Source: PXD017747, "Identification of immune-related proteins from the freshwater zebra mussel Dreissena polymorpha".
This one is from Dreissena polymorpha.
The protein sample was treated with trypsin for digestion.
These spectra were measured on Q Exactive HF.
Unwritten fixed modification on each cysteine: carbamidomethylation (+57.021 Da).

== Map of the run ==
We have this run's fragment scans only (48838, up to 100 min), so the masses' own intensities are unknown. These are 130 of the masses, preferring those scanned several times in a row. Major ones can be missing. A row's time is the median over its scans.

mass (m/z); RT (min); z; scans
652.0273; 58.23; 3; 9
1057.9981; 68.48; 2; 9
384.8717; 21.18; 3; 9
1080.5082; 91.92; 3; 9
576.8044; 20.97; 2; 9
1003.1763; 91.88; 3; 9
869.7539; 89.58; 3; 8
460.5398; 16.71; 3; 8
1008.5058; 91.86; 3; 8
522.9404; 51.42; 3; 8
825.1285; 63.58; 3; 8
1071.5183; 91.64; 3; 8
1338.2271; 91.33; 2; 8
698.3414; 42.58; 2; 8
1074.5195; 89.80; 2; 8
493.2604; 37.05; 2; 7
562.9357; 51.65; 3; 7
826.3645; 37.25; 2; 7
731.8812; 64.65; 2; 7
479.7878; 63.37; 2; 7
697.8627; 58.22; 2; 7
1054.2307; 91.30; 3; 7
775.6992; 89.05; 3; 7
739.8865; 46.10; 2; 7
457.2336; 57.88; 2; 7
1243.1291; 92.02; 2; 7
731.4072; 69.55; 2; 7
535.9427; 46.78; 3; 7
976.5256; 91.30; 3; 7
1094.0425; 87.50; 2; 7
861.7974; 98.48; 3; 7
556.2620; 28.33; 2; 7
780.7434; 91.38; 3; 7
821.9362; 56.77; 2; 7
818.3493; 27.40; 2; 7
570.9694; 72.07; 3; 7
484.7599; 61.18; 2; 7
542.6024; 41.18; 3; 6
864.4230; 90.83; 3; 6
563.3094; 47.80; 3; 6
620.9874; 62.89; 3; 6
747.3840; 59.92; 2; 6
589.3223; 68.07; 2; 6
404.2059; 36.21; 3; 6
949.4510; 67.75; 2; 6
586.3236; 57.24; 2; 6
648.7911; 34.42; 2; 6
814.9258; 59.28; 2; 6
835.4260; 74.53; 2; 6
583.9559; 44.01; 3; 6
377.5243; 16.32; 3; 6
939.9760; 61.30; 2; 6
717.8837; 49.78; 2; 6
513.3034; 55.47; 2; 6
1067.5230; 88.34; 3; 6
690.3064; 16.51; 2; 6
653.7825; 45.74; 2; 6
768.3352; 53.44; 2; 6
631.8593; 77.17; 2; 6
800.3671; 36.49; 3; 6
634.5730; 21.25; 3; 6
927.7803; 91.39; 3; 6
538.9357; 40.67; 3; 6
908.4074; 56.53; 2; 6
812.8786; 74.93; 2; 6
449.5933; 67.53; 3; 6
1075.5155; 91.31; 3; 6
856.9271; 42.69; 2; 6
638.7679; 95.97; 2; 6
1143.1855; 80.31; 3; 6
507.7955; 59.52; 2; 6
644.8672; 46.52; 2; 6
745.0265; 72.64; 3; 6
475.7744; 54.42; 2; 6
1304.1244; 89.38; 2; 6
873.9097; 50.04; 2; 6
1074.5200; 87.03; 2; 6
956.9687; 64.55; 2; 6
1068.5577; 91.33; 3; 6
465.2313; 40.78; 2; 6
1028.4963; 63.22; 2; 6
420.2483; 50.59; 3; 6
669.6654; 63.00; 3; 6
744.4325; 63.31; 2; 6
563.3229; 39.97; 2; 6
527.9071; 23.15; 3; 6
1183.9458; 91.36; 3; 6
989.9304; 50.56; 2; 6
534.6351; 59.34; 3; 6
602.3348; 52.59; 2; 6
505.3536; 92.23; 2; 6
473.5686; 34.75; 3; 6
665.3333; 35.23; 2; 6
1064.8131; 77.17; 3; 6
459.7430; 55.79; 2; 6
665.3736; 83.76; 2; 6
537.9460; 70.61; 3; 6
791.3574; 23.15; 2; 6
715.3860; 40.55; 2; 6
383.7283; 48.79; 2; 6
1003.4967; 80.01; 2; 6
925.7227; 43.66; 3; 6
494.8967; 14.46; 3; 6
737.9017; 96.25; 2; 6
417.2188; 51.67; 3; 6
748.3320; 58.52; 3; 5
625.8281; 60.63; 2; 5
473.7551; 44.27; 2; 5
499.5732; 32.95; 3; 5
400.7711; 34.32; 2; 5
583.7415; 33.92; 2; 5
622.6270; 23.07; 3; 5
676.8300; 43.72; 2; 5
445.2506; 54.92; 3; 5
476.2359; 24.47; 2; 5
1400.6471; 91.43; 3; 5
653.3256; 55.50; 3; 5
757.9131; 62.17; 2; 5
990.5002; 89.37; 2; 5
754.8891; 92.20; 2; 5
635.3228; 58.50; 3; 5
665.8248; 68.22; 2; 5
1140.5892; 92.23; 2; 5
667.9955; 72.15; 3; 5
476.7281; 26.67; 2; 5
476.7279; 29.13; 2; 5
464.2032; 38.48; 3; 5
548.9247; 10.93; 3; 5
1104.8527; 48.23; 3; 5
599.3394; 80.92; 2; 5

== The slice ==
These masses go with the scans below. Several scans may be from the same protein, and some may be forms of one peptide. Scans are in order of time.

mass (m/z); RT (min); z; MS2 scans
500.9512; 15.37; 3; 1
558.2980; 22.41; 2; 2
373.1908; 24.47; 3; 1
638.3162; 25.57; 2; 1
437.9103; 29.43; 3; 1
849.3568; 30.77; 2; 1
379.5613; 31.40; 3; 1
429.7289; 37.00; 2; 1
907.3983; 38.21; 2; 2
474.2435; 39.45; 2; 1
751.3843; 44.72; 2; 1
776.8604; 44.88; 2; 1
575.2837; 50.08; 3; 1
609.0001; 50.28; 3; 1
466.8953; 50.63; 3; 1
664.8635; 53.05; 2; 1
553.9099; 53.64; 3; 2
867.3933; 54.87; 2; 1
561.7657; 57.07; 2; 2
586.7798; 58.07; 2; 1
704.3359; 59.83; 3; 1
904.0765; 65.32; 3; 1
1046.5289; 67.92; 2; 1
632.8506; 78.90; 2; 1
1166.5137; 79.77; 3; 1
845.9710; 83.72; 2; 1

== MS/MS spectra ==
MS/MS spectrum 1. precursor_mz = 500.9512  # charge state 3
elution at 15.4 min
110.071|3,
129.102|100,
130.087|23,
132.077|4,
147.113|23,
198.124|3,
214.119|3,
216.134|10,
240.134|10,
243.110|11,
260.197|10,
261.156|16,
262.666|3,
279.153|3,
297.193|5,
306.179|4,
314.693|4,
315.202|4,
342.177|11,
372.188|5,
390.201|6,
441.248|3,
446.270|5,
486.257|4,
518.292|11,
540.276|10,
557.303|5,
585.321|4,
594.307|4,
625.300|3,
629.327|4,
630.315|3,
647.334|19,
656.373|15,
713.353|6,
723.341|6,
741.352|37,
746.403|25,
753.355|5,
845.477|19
Putative peptide: SKVNQVVVEKENK
Certainty: almost certain, 99%
Next best: none
From: Sushi domain-containing protein (DPMN_061126, A0A9D4HI63)
Assignments:
110.071|3 ?,
129.102|100 y1-H2O,
130.087|23 y1-NH3,
132.077|4 ?,
147.113|23 y1,
198.124|3 b2-H2O,
214.119|3 internal VN,
216.134|10 b2,
240.134|10 ?,
243.110|11 internal NQ,
260.197|10 ?,
261.156|16 y2,
262.666|3 ?,
279.153|3 b5++,
297.193|5 b3-H2O,
306.179|4 ?,
314.693|4 ?,
315.202|4 b3,
342.177|11 internal VNQ,
372.188|5 y3-H2O,
390.201|6 y3,
441.248|3 internal VNQV,
446.270|5 ?,
486.257|4 internal VEKE,
518.292|11 y4,
540.276|10 b5-NH3,
557.303|5 b5,
585.321|4 ?,
594.307|4 ?,
625.300|3 ?,
629.327|4 y5-H2O,
630.315|3 y5-NH3,
647.334|19 y5,
656.373|15 b6,
713.353|6 ?,
723.341|6 ?,
741.352|37 ?,
746.403|25 y6,
753.355|5 ?,
845.477|19 y7

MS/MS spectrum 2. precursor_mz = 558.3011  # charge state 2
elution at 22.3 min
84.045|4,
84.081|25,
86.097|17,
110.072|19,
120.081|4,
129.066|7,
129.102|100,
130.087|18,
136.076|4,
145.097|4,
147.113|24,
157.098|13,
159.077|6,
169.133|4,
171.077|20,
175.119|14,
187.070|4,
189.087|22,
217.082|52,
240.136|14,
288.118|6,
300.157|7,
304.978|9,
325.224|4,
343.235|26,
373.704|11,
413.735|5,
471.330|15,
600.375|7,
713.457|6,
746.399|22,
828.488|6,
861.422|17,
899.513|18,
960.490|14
Putative peptide: TDADLEKPVK
Certainty: almost certain, 99%
Next best: none
From: Probable glutamine--tRNA ligase (DPMN_121065, A0A9D4GSU7)
Assignments:
84.045|4 Imm-E-H2O,
84.081|25 Imm-K-NH3,
86.097|17 Imm-L/I,
110.072|19 ?,
120.081|4 ?,
129.066|7 ?,
129.102|100 y1-H2O,
130.087|18 y1-NH3,
136.076|4 ?,
145.097|4 ?,
147.113|24 y1,
157.098|13 ?,
159.077|6 ?,
169.133|4 ?,
171.077|20 ?,
175.119|14 ?,
187.070|4 ?,
189.087|22 a2,
217.082|52 b2,
240.136|14 ?,
288.118|6 b3,
300.157|7 internal ADL,
304.978|9 ?,
325.224|4 y3-H2O,
343.235|26 y3,
373.704|11 ?,
413.735|5 ?,
471.330|15 y4,
600.375|7 y5,
713.457|6 y6,
746.399|22 ?,
828.488|6 y7,
861.422|17 ?,
899.513|18 y8,
960.490|14 ?

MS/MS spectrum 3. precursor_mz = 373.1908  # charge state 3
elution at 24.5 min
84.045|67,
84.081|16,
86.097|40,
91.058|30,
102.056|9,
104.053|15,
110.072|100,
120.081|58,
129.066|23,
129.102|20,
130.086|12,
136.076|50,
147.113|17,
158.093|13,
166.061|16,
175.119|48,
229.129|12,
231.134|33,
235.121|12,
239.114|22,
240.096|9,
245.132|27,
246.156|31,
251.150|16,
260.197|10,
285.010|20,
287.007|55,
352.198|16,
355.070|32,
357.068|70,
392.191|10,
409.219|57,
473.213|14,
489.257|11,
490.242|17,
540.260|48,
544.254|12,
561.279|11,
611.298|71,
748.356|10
Putative peptide: QQLHAMYAR
Certainty: almost certain, 99%
Next best: none
From: Pyruvate kinase (DPMN_181123, A0A9D4I507)
Assignments:
84.045|67 Imm-Q-NH3,
84.081|16 ?,
86.097|40 Imm-L/I,
91.058|30 ?,
102.056|9 ?,
104.053|15 Imm-M,
110.072|100 Imm-H,
120.081|58 ?,
129.066|23 ?,
129.102|20 ?,
130.086|12 ?,
136.076|50 Imm-Y,
147.113|17 ?,
158.093|13 y1-NH3,
166.061|16 ?,
175.119|48 y1,
229.129|12 a2,
231.134|33 ?,
235.121|12 ?,
239.114|22 b2-H2O,
240.096|9 b2-NH3,
245.132|27 b4-H2O++,
246.156|31 y2,
251.150|16 internal LH,
260.197|10 ?,
285.010|20 ?,
287.007|55 ?,
352.198|16 b3-H2O,
355.070|32 ?,
357.068|70 ?,
392.191|10 y3-NH3,
409.219|57 y3,
473.213|14 ?,
489.257|11 b4-H2O,
490.242|17 b4-NH3,
540.260|48 y4,
544.254|12 ?,
561.279|11 b5-NH3,
611.298|71 y5,
748.356|10 y6

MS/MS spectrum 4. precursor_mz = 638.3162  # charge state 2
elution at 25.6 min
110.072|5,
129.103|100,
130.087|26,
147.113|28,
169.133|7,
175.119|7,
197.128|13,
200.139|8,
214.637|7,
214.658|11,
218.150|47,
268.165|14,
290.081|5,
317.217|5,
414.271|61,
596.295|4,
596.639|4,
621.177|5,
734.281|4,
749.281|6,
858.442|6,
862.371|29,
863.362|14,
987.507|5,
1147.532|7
Putative peptide: KCESDEIPVAK
Certainty: almost certain, 99%
Next best: none
From: Uncharacterized protein (DPMN_045321, A0A9D4HZT8)
Assignments:
110.072|5 ?,
129.103|100 y1-H2O,
130.087|26 y1-NH3,
147.113|28 y1,
169.133|7 internal PV-CO,
175.119|7 ?,
197.128|13 internal PV,
200.139|8 y2-H2O,
214.637|7 ?,
214.658|11 ?,
218.150|47 y2,
268.165|14 internal PVA,
290.081|5 internal CE,
317.217|5 y3,
414.271|61 y4,
596.295|4 ?,
596.639|4 ?,
621.177|5 ?,
734.281|4 ?,
749.281|6 b6,
858.442|6 y8,
862.371|29 b7,
863.362|14 ?,
987.507|5 y9,
1147.532|7 y10

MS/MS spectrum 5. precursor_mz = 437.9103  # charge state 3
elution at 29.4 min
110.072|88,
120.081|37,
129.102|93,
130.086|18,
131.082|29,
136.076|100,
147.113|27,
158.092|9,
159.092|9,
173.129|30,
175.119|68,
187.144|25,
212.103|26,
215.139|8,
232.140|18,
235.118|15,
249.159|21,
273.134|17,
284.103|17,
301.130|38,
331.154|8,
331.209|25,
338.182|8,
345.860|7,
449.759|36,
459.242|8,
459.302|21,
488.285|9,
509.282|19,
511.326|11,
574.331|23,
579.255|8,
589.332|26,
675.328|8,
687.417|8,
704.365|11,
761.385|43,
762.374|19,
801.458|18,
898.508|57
Putative peptide: IYHPNIDKVGR
Certainty: almost certain, 99%
Next best: none
From: UBC core domain-containing protein (DPMN_121112, A0A9D4JQT1)
Assignments:
110.072|88 Imm-H,
120.081|37 ?,
129.102|93 ?,
130.086|18 ?,
131.082|29 ?,
136.076|100 Imm-Y,
147.113|27 ?,
158.092|9 y1-NH3,
159.092|9 ?,
173.129|30 ?,
175.119|68 y1,
187.144|25 ?,
212.103|26 internal PN,
215.139|8 ?,
232.140|18 y2,
235.118|15 internal HP,
249.159|21 a2,
273.134|17 internal YH-CO,
284.103|17 ?,
301.130|38 internal YH,
331.154|8 ?,
331.209|25 y3,
338.182|8 ?,
345.860|7 y9+++,
449.759|36 y8++,
459.242|8 ?,
459.302|21 y4,
488.285|9 ?,
509.282|19 y9-H2O++,
511.326|11 ?,
574.331|23 y5,
579.255|8 ?,
589.332|26 ?,
675.328|8 ?,
687.417|8 y6,
704.365|11 ?,
761.385|43 ?,
762.374|19 ?,
801.458|18 y7,
898.508|57 y8

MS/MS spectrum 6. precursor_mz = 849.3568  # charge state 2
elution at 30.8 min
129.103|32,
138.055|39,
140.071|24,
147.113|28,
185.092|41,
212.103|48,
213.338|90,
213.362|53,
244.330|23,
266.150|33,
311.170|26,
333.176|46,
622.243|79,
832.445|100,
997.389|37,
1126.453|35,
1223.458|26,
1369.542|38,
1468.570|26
Putative peptide: QTVENENNFCEGEK
Certainty: highly likely, 90%
Next best: none
From: C-type lectin domain-containing protein (DPMN_135408, A0A9D4G1U8)
Assignments:
129.103|32 y1-H2O,
138.055|39 ?,
140.071|24 ?,
147.113|28 y1,
185.092|41 ?,
212.103|48 b2-H2O,
213.338|90 ?,
213.362|53 ?,
244.330|23 ?,
266.150|33 ?,
311.170|26 b3-H2O,
333.176|46 y3,
622.243|79 y5,
832.445|100 ?,
997.389|37 y8,
1126.453|35 y9,
1223.458|26 y10-NH3,
1369.542|38 y11,
1468.570|26 ?

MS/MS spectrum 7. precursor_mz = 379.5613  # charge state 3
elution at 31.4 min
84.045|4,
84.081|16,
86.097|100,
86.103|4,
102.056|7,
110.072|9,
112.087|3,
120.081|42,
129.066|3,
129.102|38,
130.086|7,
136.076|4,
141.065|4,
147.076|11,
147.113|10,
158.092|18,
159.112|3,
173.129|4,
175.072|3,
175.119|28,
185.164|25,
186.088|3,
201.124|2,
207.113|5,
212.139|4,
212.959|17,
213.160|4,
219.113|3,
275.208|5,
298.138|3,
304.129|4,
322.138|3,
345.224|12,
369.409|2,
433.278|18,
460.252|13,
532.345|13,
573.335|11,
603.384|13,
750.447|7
Putative peptide: IVSSFAVGTKK
Certainty: highly likely, 95%
Next best: none
From: Acetyl-CoA hydrolase (DPMN_118907, A0A9D4GI90)
Assignments:
84.045|4 ?,
84.081|16 Imm-K-NH3,
86.097|100 Imm-L/I,
86.103|4 ?,
102.056|7 ?,
110.072|9 ?,
112.087|3 ?,
120.081|42 Imm-F,
129.066|3 ?,
129.102|38 y1-H2O,
130.086|7 y1-NH3,
136.076|4 ?,
141.065|4 ?,
147.076|11 internal SS-CO,
147.113|10 y1,
158.092|18 ?,
159.112|3 ?,
173.129|4 ?,
175.072|3 internal SS,
175.119|28 ?,
185.164|25 a2,
186.088|3 ?,
201.124|2 ?,
207.113|5 ?,
212.139|4 ?,
212.959|17 ?,
213.160|4 b2,
219.113|3 internal FA,
275.208|5 y2,
298.138|3 ?,
304.129|4 internal SSF-H2O,
322.138|3 internal SSF,
345.224|12 ?,
369.409|2 ?,
433.278|18 y4,
460.252|13 ?,
532.345|13 y5,
573.335|11 ?,
603.384|13 y6,
750.447|7 y7

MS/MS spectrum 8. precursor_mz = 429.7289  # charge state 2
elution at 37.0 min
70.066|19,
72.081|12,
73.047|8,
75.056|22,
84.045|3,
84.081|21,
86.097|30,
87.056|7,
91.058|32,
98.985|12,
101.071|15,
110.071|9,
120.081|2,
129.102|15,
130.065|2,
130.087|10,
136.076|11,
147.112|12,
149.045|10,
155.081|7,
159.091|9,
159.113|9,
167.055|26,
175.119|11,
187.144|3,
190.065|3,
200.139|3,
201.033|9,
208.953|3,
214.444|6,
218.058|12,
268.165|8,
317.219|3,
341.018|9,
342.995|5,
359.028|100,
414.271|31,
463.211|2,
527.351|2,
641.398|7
Putative peptide: GCNLPGIK
Certainty: almost certain, 99%
Next best: none
From: Pyruvate kinase (DPMN_181123, A0A9D4I507)
Assignments:
70.066|19 Imm-P,
72.081|12 ?,
73.047|8 ?,
75.056|22 ?,
84.045|3 ?,
84.081|21 Imm-K-NH3,
86.097|30 Imm-L/I,
87.056|7 Imm-N,
91.058|32 ?,
98.985|12 ?,
101.071|15 ?,
110.071|9 ?,
120.081|2 ?,
129.102|15 y1-H2O,
130.065|2 ?,
130.087|10 y1-NH3,
136.076|11 ?,
147.112|12 y1,
149.045|10 ?,
155.081|7 ?,
159.091|9 ?,
159.113|9 ?,
167.055|26 ?,
175.119|11 ?,
187.144|3 ?,
190.065|3 a2,
200.139|3 ?,
201.033|9 ?,
208.953|3 ?,
214.444|6 ?,
218.058|12 b2,
268.165|8 internal LPG,
317.219|3 y3,
341.018|9 ?,
342.995|5 ?,
359.028|100 ?,
414.271|31 y4,
463.211|2 ?,
527.351|2 y5,
641.398|7 y6

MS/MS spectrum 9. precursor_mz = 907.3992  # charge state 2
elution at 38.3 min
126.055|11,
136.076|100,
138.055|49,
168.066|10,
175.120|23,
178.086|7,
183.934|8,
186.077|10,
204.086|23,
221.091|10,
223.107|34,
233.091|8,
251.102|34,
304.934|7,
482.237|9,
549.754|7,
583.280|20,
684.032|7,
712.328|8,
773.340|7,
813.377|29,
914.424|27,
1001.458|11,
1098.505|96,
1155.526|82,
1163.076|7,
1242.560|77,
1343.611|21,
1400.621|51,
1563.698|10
Putative peptide: YSYGTSGPSTTETSGYR
Certainty: almost certain, 99%
Next best: none
From: Alpha-macroglobulin receptor-binding domain-containing protein (DPMN_178359, A0A9D4EEW2)
Assignments:
126.055|11 ?,
136.076|100 Imm-Y,
138.055|49 ?,
168.066|10 ?,
175.120|23 y1,
178.086|7 ?,
183.934|8 ?,
186.077|10 ?,
204.086|23 ?,
221.091|10 internal YG,
223.107|34 a2,
233.091|8 b2-H2O,
251.102|34 b2,
304.934|7 ?,
482.237|9 y4,
549.754|7 y10++,
583.280|20 y5,
684.032|7 ?,
712.328|8 y6,
773.340|7 y15-H2O++,
813.377|29 y7,
914.424|27 y8,
1001.458|11 y9,
1098.505|96 y10,
1155.526|82 y11,
1163.076|7 ?,
1242.560|77 y12,
1343.611|21 y13,
1400.621|51 y14,
1563.698|10 y15

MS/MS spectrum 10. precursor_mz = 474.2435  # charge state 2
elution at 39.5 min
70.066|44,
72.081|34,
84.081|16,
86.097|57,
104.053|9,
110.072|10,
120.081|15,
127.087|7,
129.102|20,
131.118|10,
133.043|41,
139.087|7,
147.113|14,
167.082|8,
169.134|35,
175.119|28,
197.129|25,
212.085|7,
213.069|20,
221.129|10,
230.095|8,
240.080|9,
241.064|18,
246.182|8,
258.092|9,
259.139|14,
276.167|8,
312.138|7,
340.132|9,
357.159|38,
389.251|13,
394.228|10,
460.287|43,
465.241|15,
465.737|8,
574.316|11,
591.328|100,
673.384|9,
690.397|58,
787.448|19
Putative peptide: CPVMAITR
Certainty: almost certain, 99%
Next best: none
From: Pyruvate kinase (DPMN_181123, A0A9D4I507)
Assignments:
70.066|44 Imm-P,
72.081|34 Imm-V,
84.081|16 ?,
86.097|57 Imm-L/I,
104.053|9 Imm-M,
110.072|10 ?,
120.081|15 ?,
127.087|7 ?,
129.102|20 ?,
131.118|10 ?,
133.043|41 a1,
139.087|7 ?,
147.113|14 ?,
167.082|8 ?,
169.134|35 internal PV-CO,
175.119|28 y1,
197.129|25 internal PV,
212.085|7 ?,
213.069|20 ?,
221.129|10 ?,
230.095|8 a2,
240.080|9 b2-H2O,
241.064|18 ?,
246.182|8 ?,
258.092|9 b2,
259.139|14 y2-NH3,
276.167|8 y2,
312.138|7 ?,
340.132|9 ?,
357.159|38 b3,
389.251|13 y3,
394.228|10 y7++,
460.287|43 y4,
465.241|15 precursor-H2O++,
465.737|8 ?,
574.316|11 ?,
591.328|100 y5,
673.384|9 ?,
690.397|58 y6,
787.448|19 y7

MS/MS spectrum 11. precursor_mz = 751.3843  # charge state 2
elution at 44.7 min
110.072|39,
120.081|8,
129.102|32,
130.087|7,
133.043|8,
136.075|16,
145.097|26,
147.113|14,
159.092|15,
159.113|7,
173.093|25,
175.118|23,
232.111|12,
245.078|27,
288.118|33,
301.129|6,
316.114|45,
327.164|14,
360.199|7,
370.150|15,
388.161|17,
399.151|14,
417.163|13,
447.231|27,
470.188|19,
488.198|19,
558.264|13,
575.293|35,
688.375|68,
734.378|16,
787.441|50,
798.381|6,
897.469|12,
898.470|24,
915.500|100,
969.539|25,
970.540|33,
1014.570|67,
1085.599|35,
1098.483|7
Putative peptide: TADEAVQVIQSGQR
Certainty: almost certain, 99%
Next best: none
From: Acetyl-CoA hydrolase (DPMN_118907, A0A9D4GI90)
Assignments:
110.072|39 ?,
120.081|8 ?,
129.102|32 ?,
130.087|7 ?,
133.043|8 ?,
136.075|16 ?,
145.097|26 a2,
147.113|14 ?,
159.092|15 ?,
159.113|7 ?,
173.093|25 b2,
175.118|23 y1,
232.111|12 ?,
245.078|27 internal DE,
288.118|33 b3,
301.129|6 ?,
316.114|45 internal ADE,
327.164|14 ?,
360.199|7 y3,
370.150|15 ?,
388.161|17 ?,
399.151|14 b4-H2O,
417.163|13 b4,
447.231|27 y4,
470.188|19 b5-H2O,
488.198|19 b5,
558.264|13 y5-NH3,
575.293|35 y5,
688.375|68 y6,
734.378|16 ?,
787.441|50 y7,
798.381|6 ?,
897.469|12 ?,
898.470|24 y8-NH3,
915.500|100 y8,
969.539|25 ?,
970.540|33 ?,
1014.570|67 y9,
1085.599|35 y10,
1098.483|7 ?

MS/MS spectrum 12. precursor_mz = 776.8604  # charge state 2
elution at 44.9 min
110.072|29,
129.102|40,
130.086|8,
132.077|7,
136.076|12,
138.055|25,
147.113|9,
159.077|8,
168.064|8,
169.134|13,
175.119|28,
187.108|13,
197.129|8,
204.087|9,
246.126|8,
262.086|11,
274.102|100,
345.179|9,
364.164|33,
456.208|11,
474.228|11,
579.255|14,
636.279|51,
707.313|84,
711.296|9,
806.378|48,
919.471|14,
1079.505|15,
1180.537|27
Putative peptide: TGDVTCLVAGSQCGK
Certainty: almost certain, 99%
Next best: none
From: Electron transfer flavoprotein alpha/beta-subunit N-terminal domain-containing protein (DPMN_110418, A0A9D4KCJ6)
Assignments:
110.072|29 ?,
129.102|40 y1-H2O,
130.086|8 y1-NH3,
132.077|7 ?,
136.076|12 ?,
138.055|25 ?,
147.113|9 y1,
159.077|8 b2,
168.064|8 ?,
169.134|13 ?,
175.119|28 ?,
187.108|13 y2-NH3,
197.129|8 ?,
204.087|9 ?,
246.126|8 ?,
262.086|11 internal TC,
274.102|100 b3,
345.179|9 ?,
364.164|33 y3,
456.208|11 b5-H2O,
474.228|11 b5,
579.255|14 y5,
636.279|51 y6,
707.313|84 y7,
711.296|9 ?,
806.378|48 y8,
919.471|14 y9,
1079.505|15 y10,
1180.537|27 y11

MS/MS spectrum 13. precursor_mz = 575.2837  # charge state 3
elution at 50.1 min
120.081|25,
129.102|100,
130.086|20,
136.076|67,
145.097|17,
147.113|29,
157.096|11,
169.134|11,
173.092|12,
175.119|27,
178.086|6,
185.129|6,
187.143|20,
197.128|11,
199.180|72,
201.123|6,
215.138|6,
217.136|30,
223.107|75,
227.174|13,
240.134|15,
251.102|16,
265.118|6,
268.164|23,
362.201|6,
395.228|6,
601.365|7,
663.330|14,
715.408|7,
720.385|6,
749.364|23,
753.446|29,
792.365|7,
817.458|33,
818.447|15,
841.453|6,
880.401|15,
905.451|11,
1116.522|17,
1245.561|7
Putative peptide: unidentified

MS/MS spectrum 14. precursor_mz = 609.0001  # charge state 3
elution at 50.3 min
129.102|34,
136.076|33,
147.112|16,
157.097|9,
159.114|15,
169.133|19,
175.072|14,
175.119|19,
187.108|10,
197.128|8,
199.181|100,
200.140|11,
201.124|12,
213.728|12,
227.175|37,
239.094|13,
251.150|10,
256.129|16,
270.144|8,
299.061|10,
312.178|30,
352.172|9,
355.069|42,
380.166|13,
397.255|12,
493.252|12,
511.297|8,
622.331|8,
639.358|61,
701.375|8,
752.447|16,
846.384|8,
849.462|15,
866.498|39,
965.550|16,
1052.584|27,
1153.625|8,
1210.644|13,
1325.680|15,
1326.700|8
Putative peptide: ILSSVDGTSVNIGANHIK
Certainty: almost certain, 99%
Next best: none
From: Sushi domain-containing protein (DPMN_061126, A0A9D4HI63)
Assignments:
129.102|34 y1-H2O,
136.076|33 ?,
147.112|16 y1,
157.097|9 ?,
159.114|15 internal SV-CO,
169.133|19 ?,
175.072|14 internal SS,
175.119|19 ?,
187.108|10 internal SV,
197.128|8 ?,
199.181|100 a2,
200.140|11 ?,
201.124|12 internal LS,
213.728|12 ?,
227.175|37 b2,
239.094|13 ?,
251.150|10 internal HI,
256.129|16 ?,
270.144|8 ?,
299.061|10 ?,
312.178|30 ?,
352.172|9 ?,
355.069|42 ?,
380.166|13 internal GANH,
397.255|12 y3,
493.252|12 ?,
511.297|8 y4,
622.331|8 y6-NH3,
639.358|61 y6,
701.375|8 ?,
752.447|16 y7,
846.384|8 ?,
849.462|15 y8-NH3,
866.498|39 y8,
965.550|16 y9,
1052.584|27 y10,
1153.625|8 y11,
1210.644|13 y12,
1325.680|15 y13,
1326.700|8 ?

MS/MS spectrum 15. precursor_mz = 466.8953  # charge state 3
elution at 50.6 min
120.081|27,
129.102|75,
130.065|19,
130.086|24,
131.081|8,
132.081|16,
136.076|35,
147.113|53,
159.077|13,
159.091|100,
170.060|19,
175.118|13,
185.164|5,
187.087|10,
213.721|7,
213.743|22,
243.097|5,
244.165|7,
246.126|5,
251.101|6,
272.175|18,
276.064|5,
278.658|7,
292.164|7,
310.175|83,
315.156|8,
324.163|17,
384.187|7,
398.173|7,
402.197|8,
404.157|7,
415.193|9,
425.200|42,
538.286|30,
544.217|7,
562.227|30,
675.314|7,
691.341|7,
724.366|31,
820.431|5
Putative peptide: GTKDCIWIDYK
Certainty: almost certain, 99%
Next best: none
From: Pyruvate kinase (DPMN_181123, A0A9D4I507)
Assignments:
120.081|27 ?,
129.102|75 y1-H2O,
130.065|19 ?,
130.086|24 y1-NH3,
131.081|8 a2,
132.081|16 ?,
136.076|35 Imm-Y,
147.113|53 y1,
159.077|13 b2,
159.091|100 Imm-W,
170.060|19 ?,
175.118|13 ?,
185.164|5 ?,
187.087|10 ?,
213.721|7 ?,
213.743|22 ?,
243.097|5 ?,
244.165|7 ?,
246.126|5 ?,
251.101|6 ?,
272.175|18 ?,
276.064|5 internal DC,
278.658|7 ?,
292.164|7 y2-H2O,
310.175|83 y2,
315.156|8 ?,
324.163|17 ?,
384.187|7 b4-H2O,
398.173|7 ?,
402.197|8 b4,
404.157|7 internal KDC,
415.193|9 ?,
425.200|42 y3,
538.286|30 y4,
544.217|7 b5-H2O,
562.227|30 b5,
675.314|7 b6,
691.341|7 ?,
724.366|31 y5,
820.431|5 y6-NH3

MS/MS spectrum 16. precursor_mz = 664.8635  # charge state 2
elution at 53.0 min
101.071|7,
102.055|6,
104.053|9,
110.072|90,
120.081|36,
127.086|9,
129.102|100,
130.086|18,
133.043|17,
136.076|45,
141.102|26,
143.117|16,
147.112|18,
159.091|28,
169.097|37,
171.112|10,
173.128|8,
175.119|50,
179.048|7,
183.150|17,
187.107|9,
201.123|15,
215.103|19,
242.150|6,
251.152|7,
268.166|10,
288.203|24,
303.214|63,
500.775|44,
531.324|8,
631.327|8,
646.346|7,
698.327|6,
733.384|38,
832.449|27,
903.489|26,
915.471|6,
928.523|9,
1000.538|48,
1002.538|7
Putative peptide: VDLPAVSDIDKR via the M+1 peak
Certainty: almost certain, 99%
Next best: none
From: Pyruvate kinase (DPMN_181123, A0A9D4I507)
Assignments:
101.071|7 ?,
102.055|6 ?,
104.053|9 ?,
110.072|90 ?,
120.081|36 ?,
127.086|9 ?,
129.102|100 ?,
130.086|18 ?,
133.043|17 ?,
136.076|45 ?,
141.102|26 ?,
143.117|16 ?,
147.112|18 ?,
159.091|28 ?,
169.097|37 ?,
171.112|10 ?,
173.128|8 ?,
175.119|50 y1,
179.048|7 ?,
183.150|17 ?,
187.107|9 a2,
201.123|15 ?,
215.103|19 b2,
242.150|6 ?,
251.152|7 ?,
268.166|10 internal PAV,
288.203|24 ?,
303.214|63 y2,
500.775|44 y9++,
531.324|8 y4,
631.327|8 ?,
646.346|7 y5,
698.327|6 ?,
733.384|38 y6,
832.449|27 y7,
903.489|26 y8,
915.471|6 ?,
928.523|9 ?,
1000.538|48 y9,
1002.538|7 ?

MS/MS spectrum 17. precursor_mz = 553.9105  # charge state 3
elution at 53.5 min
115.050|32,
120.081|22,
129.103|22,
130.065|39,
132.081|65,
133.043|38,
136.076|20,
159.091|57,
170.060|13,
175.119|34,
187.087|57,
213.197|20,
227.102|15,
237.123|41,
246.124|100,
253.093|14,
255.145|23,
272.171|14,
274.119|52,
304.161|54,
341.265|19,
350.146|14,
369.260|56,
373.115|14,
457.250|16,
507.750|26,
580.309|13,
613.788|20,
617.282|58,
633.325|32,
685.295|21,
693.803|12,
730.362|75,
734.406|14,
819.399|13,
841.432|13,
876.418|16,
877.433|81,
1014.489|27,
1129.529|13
Putative peptide: SWCPDHFICANPR
Certainty: almost certain, 99%
Next best: none
From: PDZ and LIM domain protein Zasp (DPMN_030916, A0A9D4RGT9)
Assignments:
115.050|32 ?,
120.081|22 Imm-F,
129.103|22 ?,
130.065|39 ?,
132.081|65 ?,
133.043|38 Imm-C(cam),
136.076|20 ?,
159.091|57 Imm-W,
170.060|13 ?,
175.119|34 y1,
187.087|57 ?,
213.197|20 ?,
227.102|15 ?,
237.123|41 ?,
246.124|100 a2,
253.093|14 internal DH,
255.145|23 y2-NH3,
272.171|14 y2,
274.119|52 b2,
304.161|54 ?,
341.265|19 ?,
350.146|14 internal PDH,
369.260|56 ?,
373.115|14 internal CPD,
457.250|16 y4,
507.750|26 y8++,
580.309|13 ?,
613.788|20 y10++,
617.282|58 y5,
633.325|32 ?,
685.295|21 y11-NH3++,
693.803|12 y11++,
730.362|75 y6,
734.406|14 ?,
819.399|13 ?,
841.432|13 ?,
876.418|16 ?,
877.433|81 y7,
1014.489|27 y8,
1129.529|13 y9
Probable co-eluting peptide: RIVPCGTGWTLDER/3 at m/z 553.95, with y2 304.161, b3 369.260, y6 819.399, b8 841.432, y7 876.418

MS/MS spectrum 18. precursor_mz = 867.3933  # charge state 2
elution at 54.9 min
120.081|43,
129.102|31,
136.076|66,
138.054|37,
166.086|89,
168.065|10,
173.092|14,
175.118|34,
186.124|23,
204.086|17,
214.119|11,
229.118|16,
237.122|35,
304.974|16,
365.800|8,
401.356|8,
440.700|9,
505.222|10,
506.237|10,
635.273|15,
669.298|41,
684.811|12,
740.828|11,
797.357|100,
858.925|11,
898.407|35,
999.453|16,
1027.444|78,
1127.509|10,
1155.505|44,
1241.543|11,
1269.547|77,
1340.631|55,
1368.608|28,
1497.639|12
Putative peptide: ARDYYQTEQNVEAF
Certainty: almost certain, 99%
Next best: none
From: Alpha-macroglobulin receptor-binding domain-containing protein (DPMN_178359, A0A9D4EEW2)
Assignments:
120.081|43 Imm-F,
129.102|31 ?,
136.076|66 Imm-Y,
138.054|37 ?,
166.086|89 y1,
168.065|10 ?,
173.092|14 ?,
175.118|34 ?,
186.124|23 internal NV-CO,
204.086|17 ?,
214.119|11 internal NV,
229.118|16 internal VE,
237.122|35 y2,
304.974|16 ?,
365.800|8 ?,
401.356|8 ?,
440.700|9 b7-H2O++,
505.222|10 b8-H2O++,
506.237|10 b4,
635.273|15 b10++,
669.298|41 b5,
684.811|12 b11++,
740.828|11 b12-NH3++,
797.357|100 b6,
858.925|11 ?,
898.407|35 b7,
999.453|16 a8,
1027.444|78 b8,
1127.509|10 a9,
1155.505|44 b9,
1241.543|11 ?,
1269.547|77 b10,
1340.631|55 ?,
1368.608|28 b11,
1497.639|12 b12

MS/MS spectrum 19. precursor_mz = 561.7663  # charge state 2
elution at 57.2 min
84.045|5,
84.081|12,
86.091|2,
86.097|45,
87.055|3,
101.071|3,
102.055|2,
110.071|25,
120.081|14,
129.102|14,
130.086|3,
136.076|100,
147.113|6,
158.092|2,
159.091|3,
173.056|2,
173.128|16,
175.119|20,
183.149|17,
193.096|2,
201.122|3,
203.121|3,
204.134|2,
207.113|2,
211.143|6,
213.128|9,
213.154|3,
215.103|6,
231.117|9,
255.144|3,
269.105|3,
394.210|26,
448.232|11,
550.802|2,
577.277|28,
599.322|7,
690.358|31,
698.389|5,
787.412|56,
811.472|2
Putative peptide: GDYPLECLR
Certainty: highly likely, 95%
Next best: none
From: Pyruvate kinase (DPMN_181123, A0A9D4I507)
Assignments:
84.045|5 Imm-E-H2O,
84.081|12 ?,
86.091|2 ?,
86.097|45 Imm-L/I,
87.055|3 ?,
101.071|3 ?,
102.055|2 Imm-E,
110.071|25 ?,
120.081|14 ?,
129.102|14 ?,
130.086|3 ?,
136.076|100 Imm-Y,
147.113|6 ?,
158.092|2 y1-NH3,
159.091|3 ?,
173.056|2 b2,
173.128|16 ?,
175.119|20 y1,
183.149|17 internal PL-CO,
193.096|2 ?,
201.122|3 ?,
203.121|3 ?,
204.134|2 ?,
207.113|2 ?,
211.143|6 internal PL,
213.128|9 ?,
213.154|3 ?,
215.103|6 ?,
231.117|9 ?,
255.144|3 ?,
269.105|3 ?,
394.210|26 y6++,
448.232|11 y3,
550.802|2 ?,
577.277|28 y4,
599.322|7 ?,
690.358|31 y5,
698.389|5 ?,
787.412|56 y6,
811.472|2 ?

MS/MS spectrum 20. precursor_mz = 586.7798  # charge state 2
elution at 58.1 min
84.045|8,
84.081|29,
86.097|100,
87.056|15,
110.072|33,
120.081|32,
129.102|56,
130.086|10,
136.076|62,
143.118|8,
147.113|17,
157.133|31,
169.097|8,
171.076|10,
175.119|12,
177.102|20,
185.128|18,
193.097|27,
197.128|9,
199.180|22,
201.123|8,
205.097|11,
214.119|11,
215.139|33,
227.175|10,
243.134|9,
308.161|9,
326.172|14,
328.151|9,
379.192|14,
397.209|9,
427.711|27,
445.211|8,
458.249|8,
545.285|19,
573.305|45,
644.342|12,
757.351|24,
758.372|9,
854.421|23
Putative peptide: GFNPPDSPWR
Certainty: almost certain, 99%
Next best: none
From: Probable glutamine--tRNA ligase (DPMN_121065, A0A9D4GSU7)
Assignments:
84.045|8 ?,
84.081|29 ?,
86.097|100 ?,
87.056|15 Imm-N,
110.072|33 ?,
120.081|32 Imm-F,
129.102|56 ?,
130.086|10 ?,
136.076|62 ?,
143.118|8 ?,
147.113|17 ?,
157.133|31 ?,
169.097|8 ?,
171.076|10 ?,
175.119|12 y1,
177.102|20 a2,
185.128|18 ?,
193.097|27 ?,
197.128|9 ?,
199.180|22 ?,
201.123|8 ?,
205.097|11 b2,
214.119|11 ?,
215.139|33 ?,
227.175|10 ?,
243.134|9 ?,
308.161|9 ?,
326.172|14 ?,
328.151|9 ?,
379.192|14 y6++,
397.209|9 ?,
427.711|27 y7++,
445.211|8 ?,
458.249|8 y3,
545.285|19 y4,
573.305|45 ?,
644.342|12 ?,
757.351|24 y6,
758.372|9 ?,
854.421|23 y7

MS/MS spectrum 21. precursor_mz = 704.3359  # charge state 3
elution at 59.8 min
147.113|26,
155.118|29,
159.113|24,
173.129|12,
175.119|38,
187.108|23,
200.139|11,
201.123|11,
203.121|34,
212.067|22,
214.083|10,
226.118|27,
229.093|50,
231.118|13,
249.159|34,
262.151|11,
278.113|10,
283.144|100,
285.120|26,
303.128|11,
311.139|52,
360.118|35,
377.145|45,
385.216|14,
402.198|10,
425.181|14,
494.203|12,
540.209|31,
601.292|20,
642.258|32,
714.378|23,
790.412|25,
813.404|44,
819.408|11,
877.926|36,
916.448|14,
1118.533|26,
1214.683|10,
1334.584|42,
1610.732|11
Putative peptide: VSGSAVYIDTSDAMLTDHTK
Certainty: almost certain, 99%
Next best: none
From: Uncharacterized protein (DPMN_045321, A0A9D4HZT8)
Assignments:
147.113|26 y1,
155.118|29 ?,
159.113|24 a2,
173.129|12 ?,
175.119|38 ?,
187.108|23 b2,
200.139|11 ?,
201.123|11 ?,
203.121|34 ?,
212.067|22 ?,
214.083|10 ?,
226.118|27 b3-H2O,
229.093|50 ?,
231.118|13 ?,
249.159|34 ?,
262.151|11 ?,
278.113|10 ?,
283.144|100 ?,
285.120|26 ?,
303.128|11 internal SGSA,
311.139|52 ?,
360.118|35 ?,
377.145|45 ?,
385.216|14 y3,
402.198|10 b5,
425.181|14 ?,
494.203|12 ?,
540.209|31 ?,
601.292|20 y5,
642.258|32 ?,
714.378|23 y6,
790.412|25 ?,
813.404|44 ?,
819.408|11 ?,
877.926|36 ?,
916.448|14 y8,
1118.533|26 ?,
1214.683|10 ?,
1334.584|42 y12,
1610.732|11 y14

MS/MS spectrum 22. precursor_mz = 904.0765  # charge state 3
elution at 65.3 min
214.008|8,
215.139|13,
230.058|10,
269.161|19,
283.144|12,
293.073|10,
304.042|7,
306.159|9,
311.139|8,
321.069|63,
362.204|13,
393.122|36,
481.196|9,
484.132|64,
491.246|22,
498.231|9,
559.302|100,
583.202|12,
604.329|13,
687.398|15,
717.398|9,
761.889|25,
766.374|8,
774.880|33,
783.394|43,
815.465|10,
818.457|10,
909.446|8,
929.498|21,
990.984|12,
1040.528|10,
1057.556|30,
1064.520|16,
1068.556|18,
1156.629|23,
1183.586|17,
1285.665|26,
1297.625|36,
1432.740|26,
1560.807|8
Putative peptide: CCYVFYEQQFEVQNQKPGVMR
Certainty: almost certain, 99%
Next best: none
From: Alpha-macroglobulin receptor-binding domain-containing protein (DPMN_178359, A0A9D4EEW2)
Assignments:
214.008|8 ?,
215.139|13 ?,
230.058|10 ?,
269.161|19 ?,
283.144|12 internal FY-CO,
293.073|10 a2,
304.042|7 ?,
306.159|9 y2,
311.139|8 internal FY,
321.069|63 b2,
362.204|13 ?,
393.122|36 ?,
481.196|9 ?,
484.132|64 b3,
491.246|22 ?,
498.231|9 ?,
559.302|100 y5,
583.202|12 b4,
604.329|13 ?,
687.398|15 y6,
717.398|9 ?,
761.889|25 ?,
766.374|8 ?,
774.880|33 ?,
783.394|43 ?,
815.465|10 y7,
818.457|10 ?,
909.446|8 y15++,
929.498|21 y8,
990.984|12 y16++,
1040.528|10 y9-NH3,
1057.556|30 y9,
1064.520|16 y17++,
1068.556|18 ?,
1156.629|23 y10,
1183.586|17 ?,
1285.665|26 y11,
1297.625|36 ?,
1432.740|26 y12,
1560.807|8 y13

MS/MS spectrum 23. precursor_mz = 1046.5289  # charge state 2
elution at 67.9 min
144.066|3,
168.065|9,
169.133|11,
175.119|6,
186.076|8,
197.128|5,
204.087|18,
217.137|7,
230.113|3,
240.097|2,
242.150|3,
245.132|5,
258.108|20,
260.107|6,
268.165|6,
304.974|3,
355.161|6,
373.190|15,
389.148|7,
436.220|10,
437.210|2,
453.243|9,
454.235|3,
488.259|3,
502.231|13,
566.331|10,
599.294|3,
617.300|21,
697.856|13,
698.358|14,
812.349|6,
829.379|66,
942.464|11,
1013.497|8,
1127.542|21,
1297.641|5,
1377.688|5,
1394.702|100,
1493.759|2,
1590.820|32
Putative peptide: LMQEPVPGINAIPDEQNAR
Certainty: almost certain, 99%
Next best: none
From: UBC core domain-containing protein (DPMN_121112, A0A9D4JQT1)
Assignments:
144.066|3 ?,
168.065|9 ?,
169.133|11 internal PV-CO,
175.119|6 y1,
186.076|8 ?,
197.128|5 internal PV,
204.087|18 ?,
217.137|7 a2,
230.113|3 internal QE-CO,
240.097|2 internal QE-H2O,
242.150|3 ?,
245.132|5 b2,
258.108|20 internal QE,
260.107|6 internal MQ,
268.165|6 internal PGI,
304.974|3 ?,
355.161|6 internal QEP,
373.190|15 b3,
389.148|7 internal MQE,
436.220|10 ?,
437.210|2 ?,
453.243|9 internal PGINA,
454.235|3 ?,
488.259|3 y4,
502.231|13 b4,
566.331|10 internal PGINAI,
599.294|3 ?,
617.300|21 y5,
697.856|13 y13++,
698.358|14 b6,
812.349|6 y7-NH3,
829.379|66 y7,
942.464|11 y8,
1013.497|8 y9,
1127.542|21 y10,
1297.641|5 y12,
1377.688|5 y13-NH3,
1394.702|100 y13,
1493.759|2 y14,
1590.820|32 y15

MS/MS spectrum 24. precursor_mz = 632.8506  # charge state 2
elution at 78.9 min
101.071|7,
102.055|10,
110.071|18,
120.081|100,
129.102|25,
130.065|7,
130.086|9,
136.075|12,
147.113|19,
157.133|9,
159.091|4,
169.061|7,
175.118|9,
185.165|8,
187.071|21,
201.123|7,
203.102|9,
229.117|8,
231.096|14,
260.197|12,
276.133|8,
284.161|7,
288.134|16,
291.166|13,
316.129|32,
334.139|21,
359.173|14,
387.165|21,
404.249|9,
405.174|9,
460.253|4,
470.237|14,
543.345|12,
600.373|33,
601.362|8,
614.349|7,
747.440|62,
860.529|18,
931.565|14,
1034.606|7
Putative peptide: EGFAIFGPSVIK
Certainty: almost certain, 99%
Next best: none
From: Uncharacterized protein (DPMN_089551, A0A9D4KX34)
Assignments:
101.071|7 ?,
102.055|10 a1,
110.071|18 ?,
120.081|100 Imm-F,
129.102|25 y1-H2O,
130.065|7 ?,
130.086|9 y1-NH3,
136.075|12 ?,
147.113|19 y1,
157.133|9 ?,
159.091|4 ?,
169.061|7 b2-H2O,
175.118|9 ?,
185.165|8 ?,
187.071|21 b2,
201.123|7 ?,
203.102|9 ?,
229.117|8 ?,
231.096|14 ?,
260.197|12 y2,
276.133|8 internal GFA,
284.161|7 internal PSV,
288.134|16 ?,
291.166|13 ?,
316.129|32 b3-H2O,
334.139|21 b3,
359.173|14 ?,
387.165|21 b4-H2O,
404.249|9 ?,
405.174|9 b4,
460.253|4 ?,
470.237|14 ?,
543.345|12 y5,
600.373|33 y6,
601.362|8 ?,
614.349|7 ?,
747.440|62 y7,
860.529|18 y8,
931.565|14 y9,
1034.606|7 ?

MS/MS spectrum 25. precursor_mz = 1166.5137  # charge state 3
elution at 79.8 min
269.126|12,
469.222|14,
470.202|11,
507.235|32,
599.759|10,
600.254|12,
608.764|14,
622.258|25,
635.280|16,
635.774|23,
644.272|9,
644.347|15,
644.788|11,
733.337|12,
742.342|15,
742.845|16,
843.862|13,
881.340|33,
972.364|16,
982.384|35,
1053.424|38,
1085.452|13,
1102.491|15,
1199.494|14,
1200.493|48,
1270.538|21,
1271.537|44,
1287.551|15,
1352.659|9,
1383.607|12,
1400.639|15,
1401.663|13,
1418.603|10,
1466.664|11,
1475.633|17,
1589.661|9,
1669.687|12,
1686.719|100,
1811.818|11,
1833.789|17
Putative peptide: QTFSGHESDINAITYFPNGFAFATGSDDATCR
Certainty: almost certain, 99%
Next best: none
From: Guanine nucleotide-binding protein subunit beta (DPMN_124226, A0A9D4GV91)
Assignments:
269.126|12 internal PNG,
469.222|14 ?,
470.202|11 ?,
507.235|32 y4,
599.759|10 b11-H2O++,
600.254|12 b11-NH3++,
608.764|14 b11++,
622.258|25 y5,
635.280|16 b12-H2O++,
635.774|23 b12-NH3++,
644.272|9 ?,
644.347|15 ?,
644.788|11 ?,
733.337|12 ?,
742.342|15 b14-H2O++,
742.845|16 b14-NH3++,
843.862|13 y16++,
881.340|33 y8,
972.364|16 b9-NH3,
982.384|35 y9,
1053.424|38 y10,
1085.452|13 b10-NH3,
1102.491|15 b10,
1199.494|14 b11-NH3,
1200.493|48 y11,
1270.538|21 b12-NH3,
1271.537|44 y12,
1287.551|15 b12,
1352.659|9 ?,
1383.607|12 b13-NH3,
1400.639|15 b13,
1401.663|13 ?,
1418.603|10 y13,
1466.664|11 ?,
1475.633|17 y14,
1589.661|9 y15,
1669.687|12 y16-NH3,
1686.719|100 y16,
1811.818|11 b16,
1833.789|17 y17

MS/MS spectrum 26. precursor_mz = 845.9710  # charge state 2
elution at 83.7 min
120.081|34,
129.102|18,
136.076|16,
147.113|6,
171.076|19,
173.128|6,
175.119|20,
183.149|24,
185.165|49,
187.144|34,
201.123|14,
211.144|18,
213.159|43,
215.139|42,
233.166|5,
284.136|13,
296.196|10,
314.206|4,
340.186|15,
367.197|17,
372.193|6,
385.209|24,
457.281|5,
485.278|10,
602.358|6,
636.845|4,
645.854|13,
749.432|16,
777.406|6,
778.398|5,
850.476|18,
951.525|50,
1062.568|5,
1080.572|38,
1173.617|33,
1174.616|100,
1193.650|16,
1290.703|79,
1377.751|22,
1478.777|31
Putative peptide: IVTSPLETTFNSLLR
Certainty: almost certain, 99%
Next best: none
From: Uncharacterized protein (DPMN_089551, A0A9D4KX34)
Assignments:
120.081|34 Imm-F,
129.102|18 ?,
136.076|16 ?,
147.113|6 ?,
171.076|19 ?,
173.128|6 internal VT-CO,
175.119|20 y1,
183.149|24 internal PL-CO,
185.165|49 a2,
187.144|34 ?,
201.123|14 internal VT,
211.144|18 internal PL,
213.159|43 b2,
215.139|42 ?,
233.166|5 ?,
284.136|13 ?,
296.196|10 b3-H2O,
314.206|4 b3,
340.186|15 internal PLE,
367.197|17 ?,
372.193|6 ?,
385.209|24 internal VTSP,
457.281|5 ?,
485.278|10 ?,
602.358|6 y5,
636.845|4 y11-H2O++,
645.854|13 y11++,
749.432|16 y6,
777.406|6 ?,
778.398|5 ?,
850.476|18 y7,
951.525|50 y8,
1062.568|5 y9-H2O,
1080.572|38 y9,
1173.617|33 ?,
1174.616|100 ?,
1193.650|16 y10,
1290.703|79 y11,
1377.751|22 y12,
1478.777|31 y13

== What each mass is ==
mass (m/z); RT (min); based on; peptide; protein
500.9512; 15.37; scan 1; SKVNQVVVEKENK; Sushi domain-containing protein (A0A9D4HI63)
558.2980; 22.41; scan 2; TDADLEKPVK; Probable glutamine--tRNA ligase (A0A9D4GSU7)
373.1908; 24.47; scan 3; QQLHAMYAR; Pyruvate kinase (A0A9D4I507)
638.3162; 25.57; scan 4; KCESDEIPVAK; Uncharacterized protein (A0A9D4HZT8)
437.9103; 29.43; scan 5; IYHPNIDKVGR; UBC core domain-containing protein (A0A9D4JQT1)
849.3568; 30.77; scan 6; QTVENENNFCEGEK; C-type lectin domain-containing protein (A0A9D4G1U8)
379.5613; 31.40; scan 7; IVSSFAVGTKK; Acetyl-CoA hydrolase (A0A9D4GI90)
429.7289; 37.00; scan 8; GCNLPGIK; Pyruvate kinase (A0A9D4I507)
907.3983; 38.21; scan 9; YSYGTSGPSTTETSGYR; Alpha-macroglobulin receptor-binding domain-containing protein (A0A9D4EEW2)
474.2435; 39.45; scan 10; CPVMAITR; Pyruvate kinase (A0A9D4I507)
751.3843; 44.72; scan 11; TADEAVQVIQSGQR; Acetyl-CoA hydrolase (A0A9D4GI90)
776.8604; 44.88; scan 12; TGDVTCLVAGSQCGK; Electron transfer flavoprotein alpha/beta-subunit N-terminal domain-containing protein (A0A9D4KCJ6)
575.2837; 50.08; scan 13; not assigned; -
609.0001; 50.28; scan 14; ILSSVDGTSVNIGANHIK; Sushi domain-containing protein (A0A9D4HI63)
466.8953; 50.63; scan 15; GTKDCIWIDYK; Pyruvate kinase (A0A9D4I507)
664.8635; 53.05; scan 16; VDLPAVSDIDKR via the M+1 peak; Pyruvate kinase (A0A9D4I507)
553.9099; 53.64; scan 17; SWCPDHFICANPR; PDZ and LIM domain protein Zasp (A0A9D4RGT9)
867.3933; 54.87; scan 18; ARDYYQTEQNVEAF; Alpha-macroglobulin receptor-binding domain-containing protein (A0A9D4EEW2)
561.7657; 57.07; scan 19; GDYPLECLR; Pyruvate kinase (A0A9D4I507)
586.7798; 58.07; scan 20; GFNPPDSPWR; Probable glutamine--tRNA ligase (A0A9D4GSU7)
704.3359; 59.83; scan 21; VSGSAVYIDTSDAMLTDHTK; Uncharacterized protein (A0A9D4HZT8)
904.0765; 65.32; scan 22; CCYVFYEQQFEVQNQKPGVMR; Alpha-macroglobulin receptor-binding domain-containing protein (A0A9D4EEW2)
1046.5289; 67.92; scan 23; LMQEPVPGINAIPDEQNAR; UBC core domain-containing protein (A0A9D4JQT1)
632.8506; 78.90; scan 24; EGFAIFGPSVIK; Uncharacterized protein (A0A9D4KX34)
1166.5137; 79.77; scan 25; QTFSGHESDINAITYFPNGFAFATGSDDATCR; Guanine nucleotide-binding protein subunit beta (A0A9D4GV91)
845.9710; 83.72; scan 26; IVTSPLETTFNSLLR; Uncharacterized protein (A0A9D4KX34)

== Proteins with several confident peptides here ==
- Scans 1 and 14: 2 peptides of Sushi domain-containing protein (DPMN_061126, A0A9D4HI63). These scans cover residues 121-133 and 634-651 of its 758 residues.
- Scans 2 and 20: 2 peptides of Probable glutamine--tRNA ligase (DPMN_121065, A0A9D4GSU7). These scans cover residues 181-190 and 374-383 of its 782 residues.
- Scans 3, 8, 10, 15, 16 and 19: 6 peptides of Pyruvate kinase (DPMN_181123, A0A9D4I507). These scans cover residues 72-80, 204-214, 260-279, 420-428 and 500-507 of its 630 residues.
- Scans 4 and 21: 2 peptides of Uncharacterized protein (DPMN_045321, A0A9D4HZT8). These scans cover residues 26-36 and 43-62 of its 431 residues.
- Scans 5 and 23: 2 peptides of UBC core domain-containing protein (DPMN_121112, A0A9D4JQT1). These scans cover residues 16-34 and 76-86 of its 152 residues.
- Scans 7 and 11: 2 peptides of Acetyl-CoA hydrolase (DPMN_118907, A0A9D4GI90). These scans cover residues 46-59 and 301-311 of its 411 residues.
- Scans 9, 18 and 22: 3 peptides of Alpha-macroglobulin receptor-binding domain-containing protein (DPMN_178359, A0A9D4EEW2). These scans cover residues 54-70 and 297-331 of its 378 residues.
- Scans 24 and 26: 2 peptides of Uncharacterized protein (DPMN_089551, A0A9D4KX34). These scans cover residues 593-604 and 860-874 of its 1693 residues.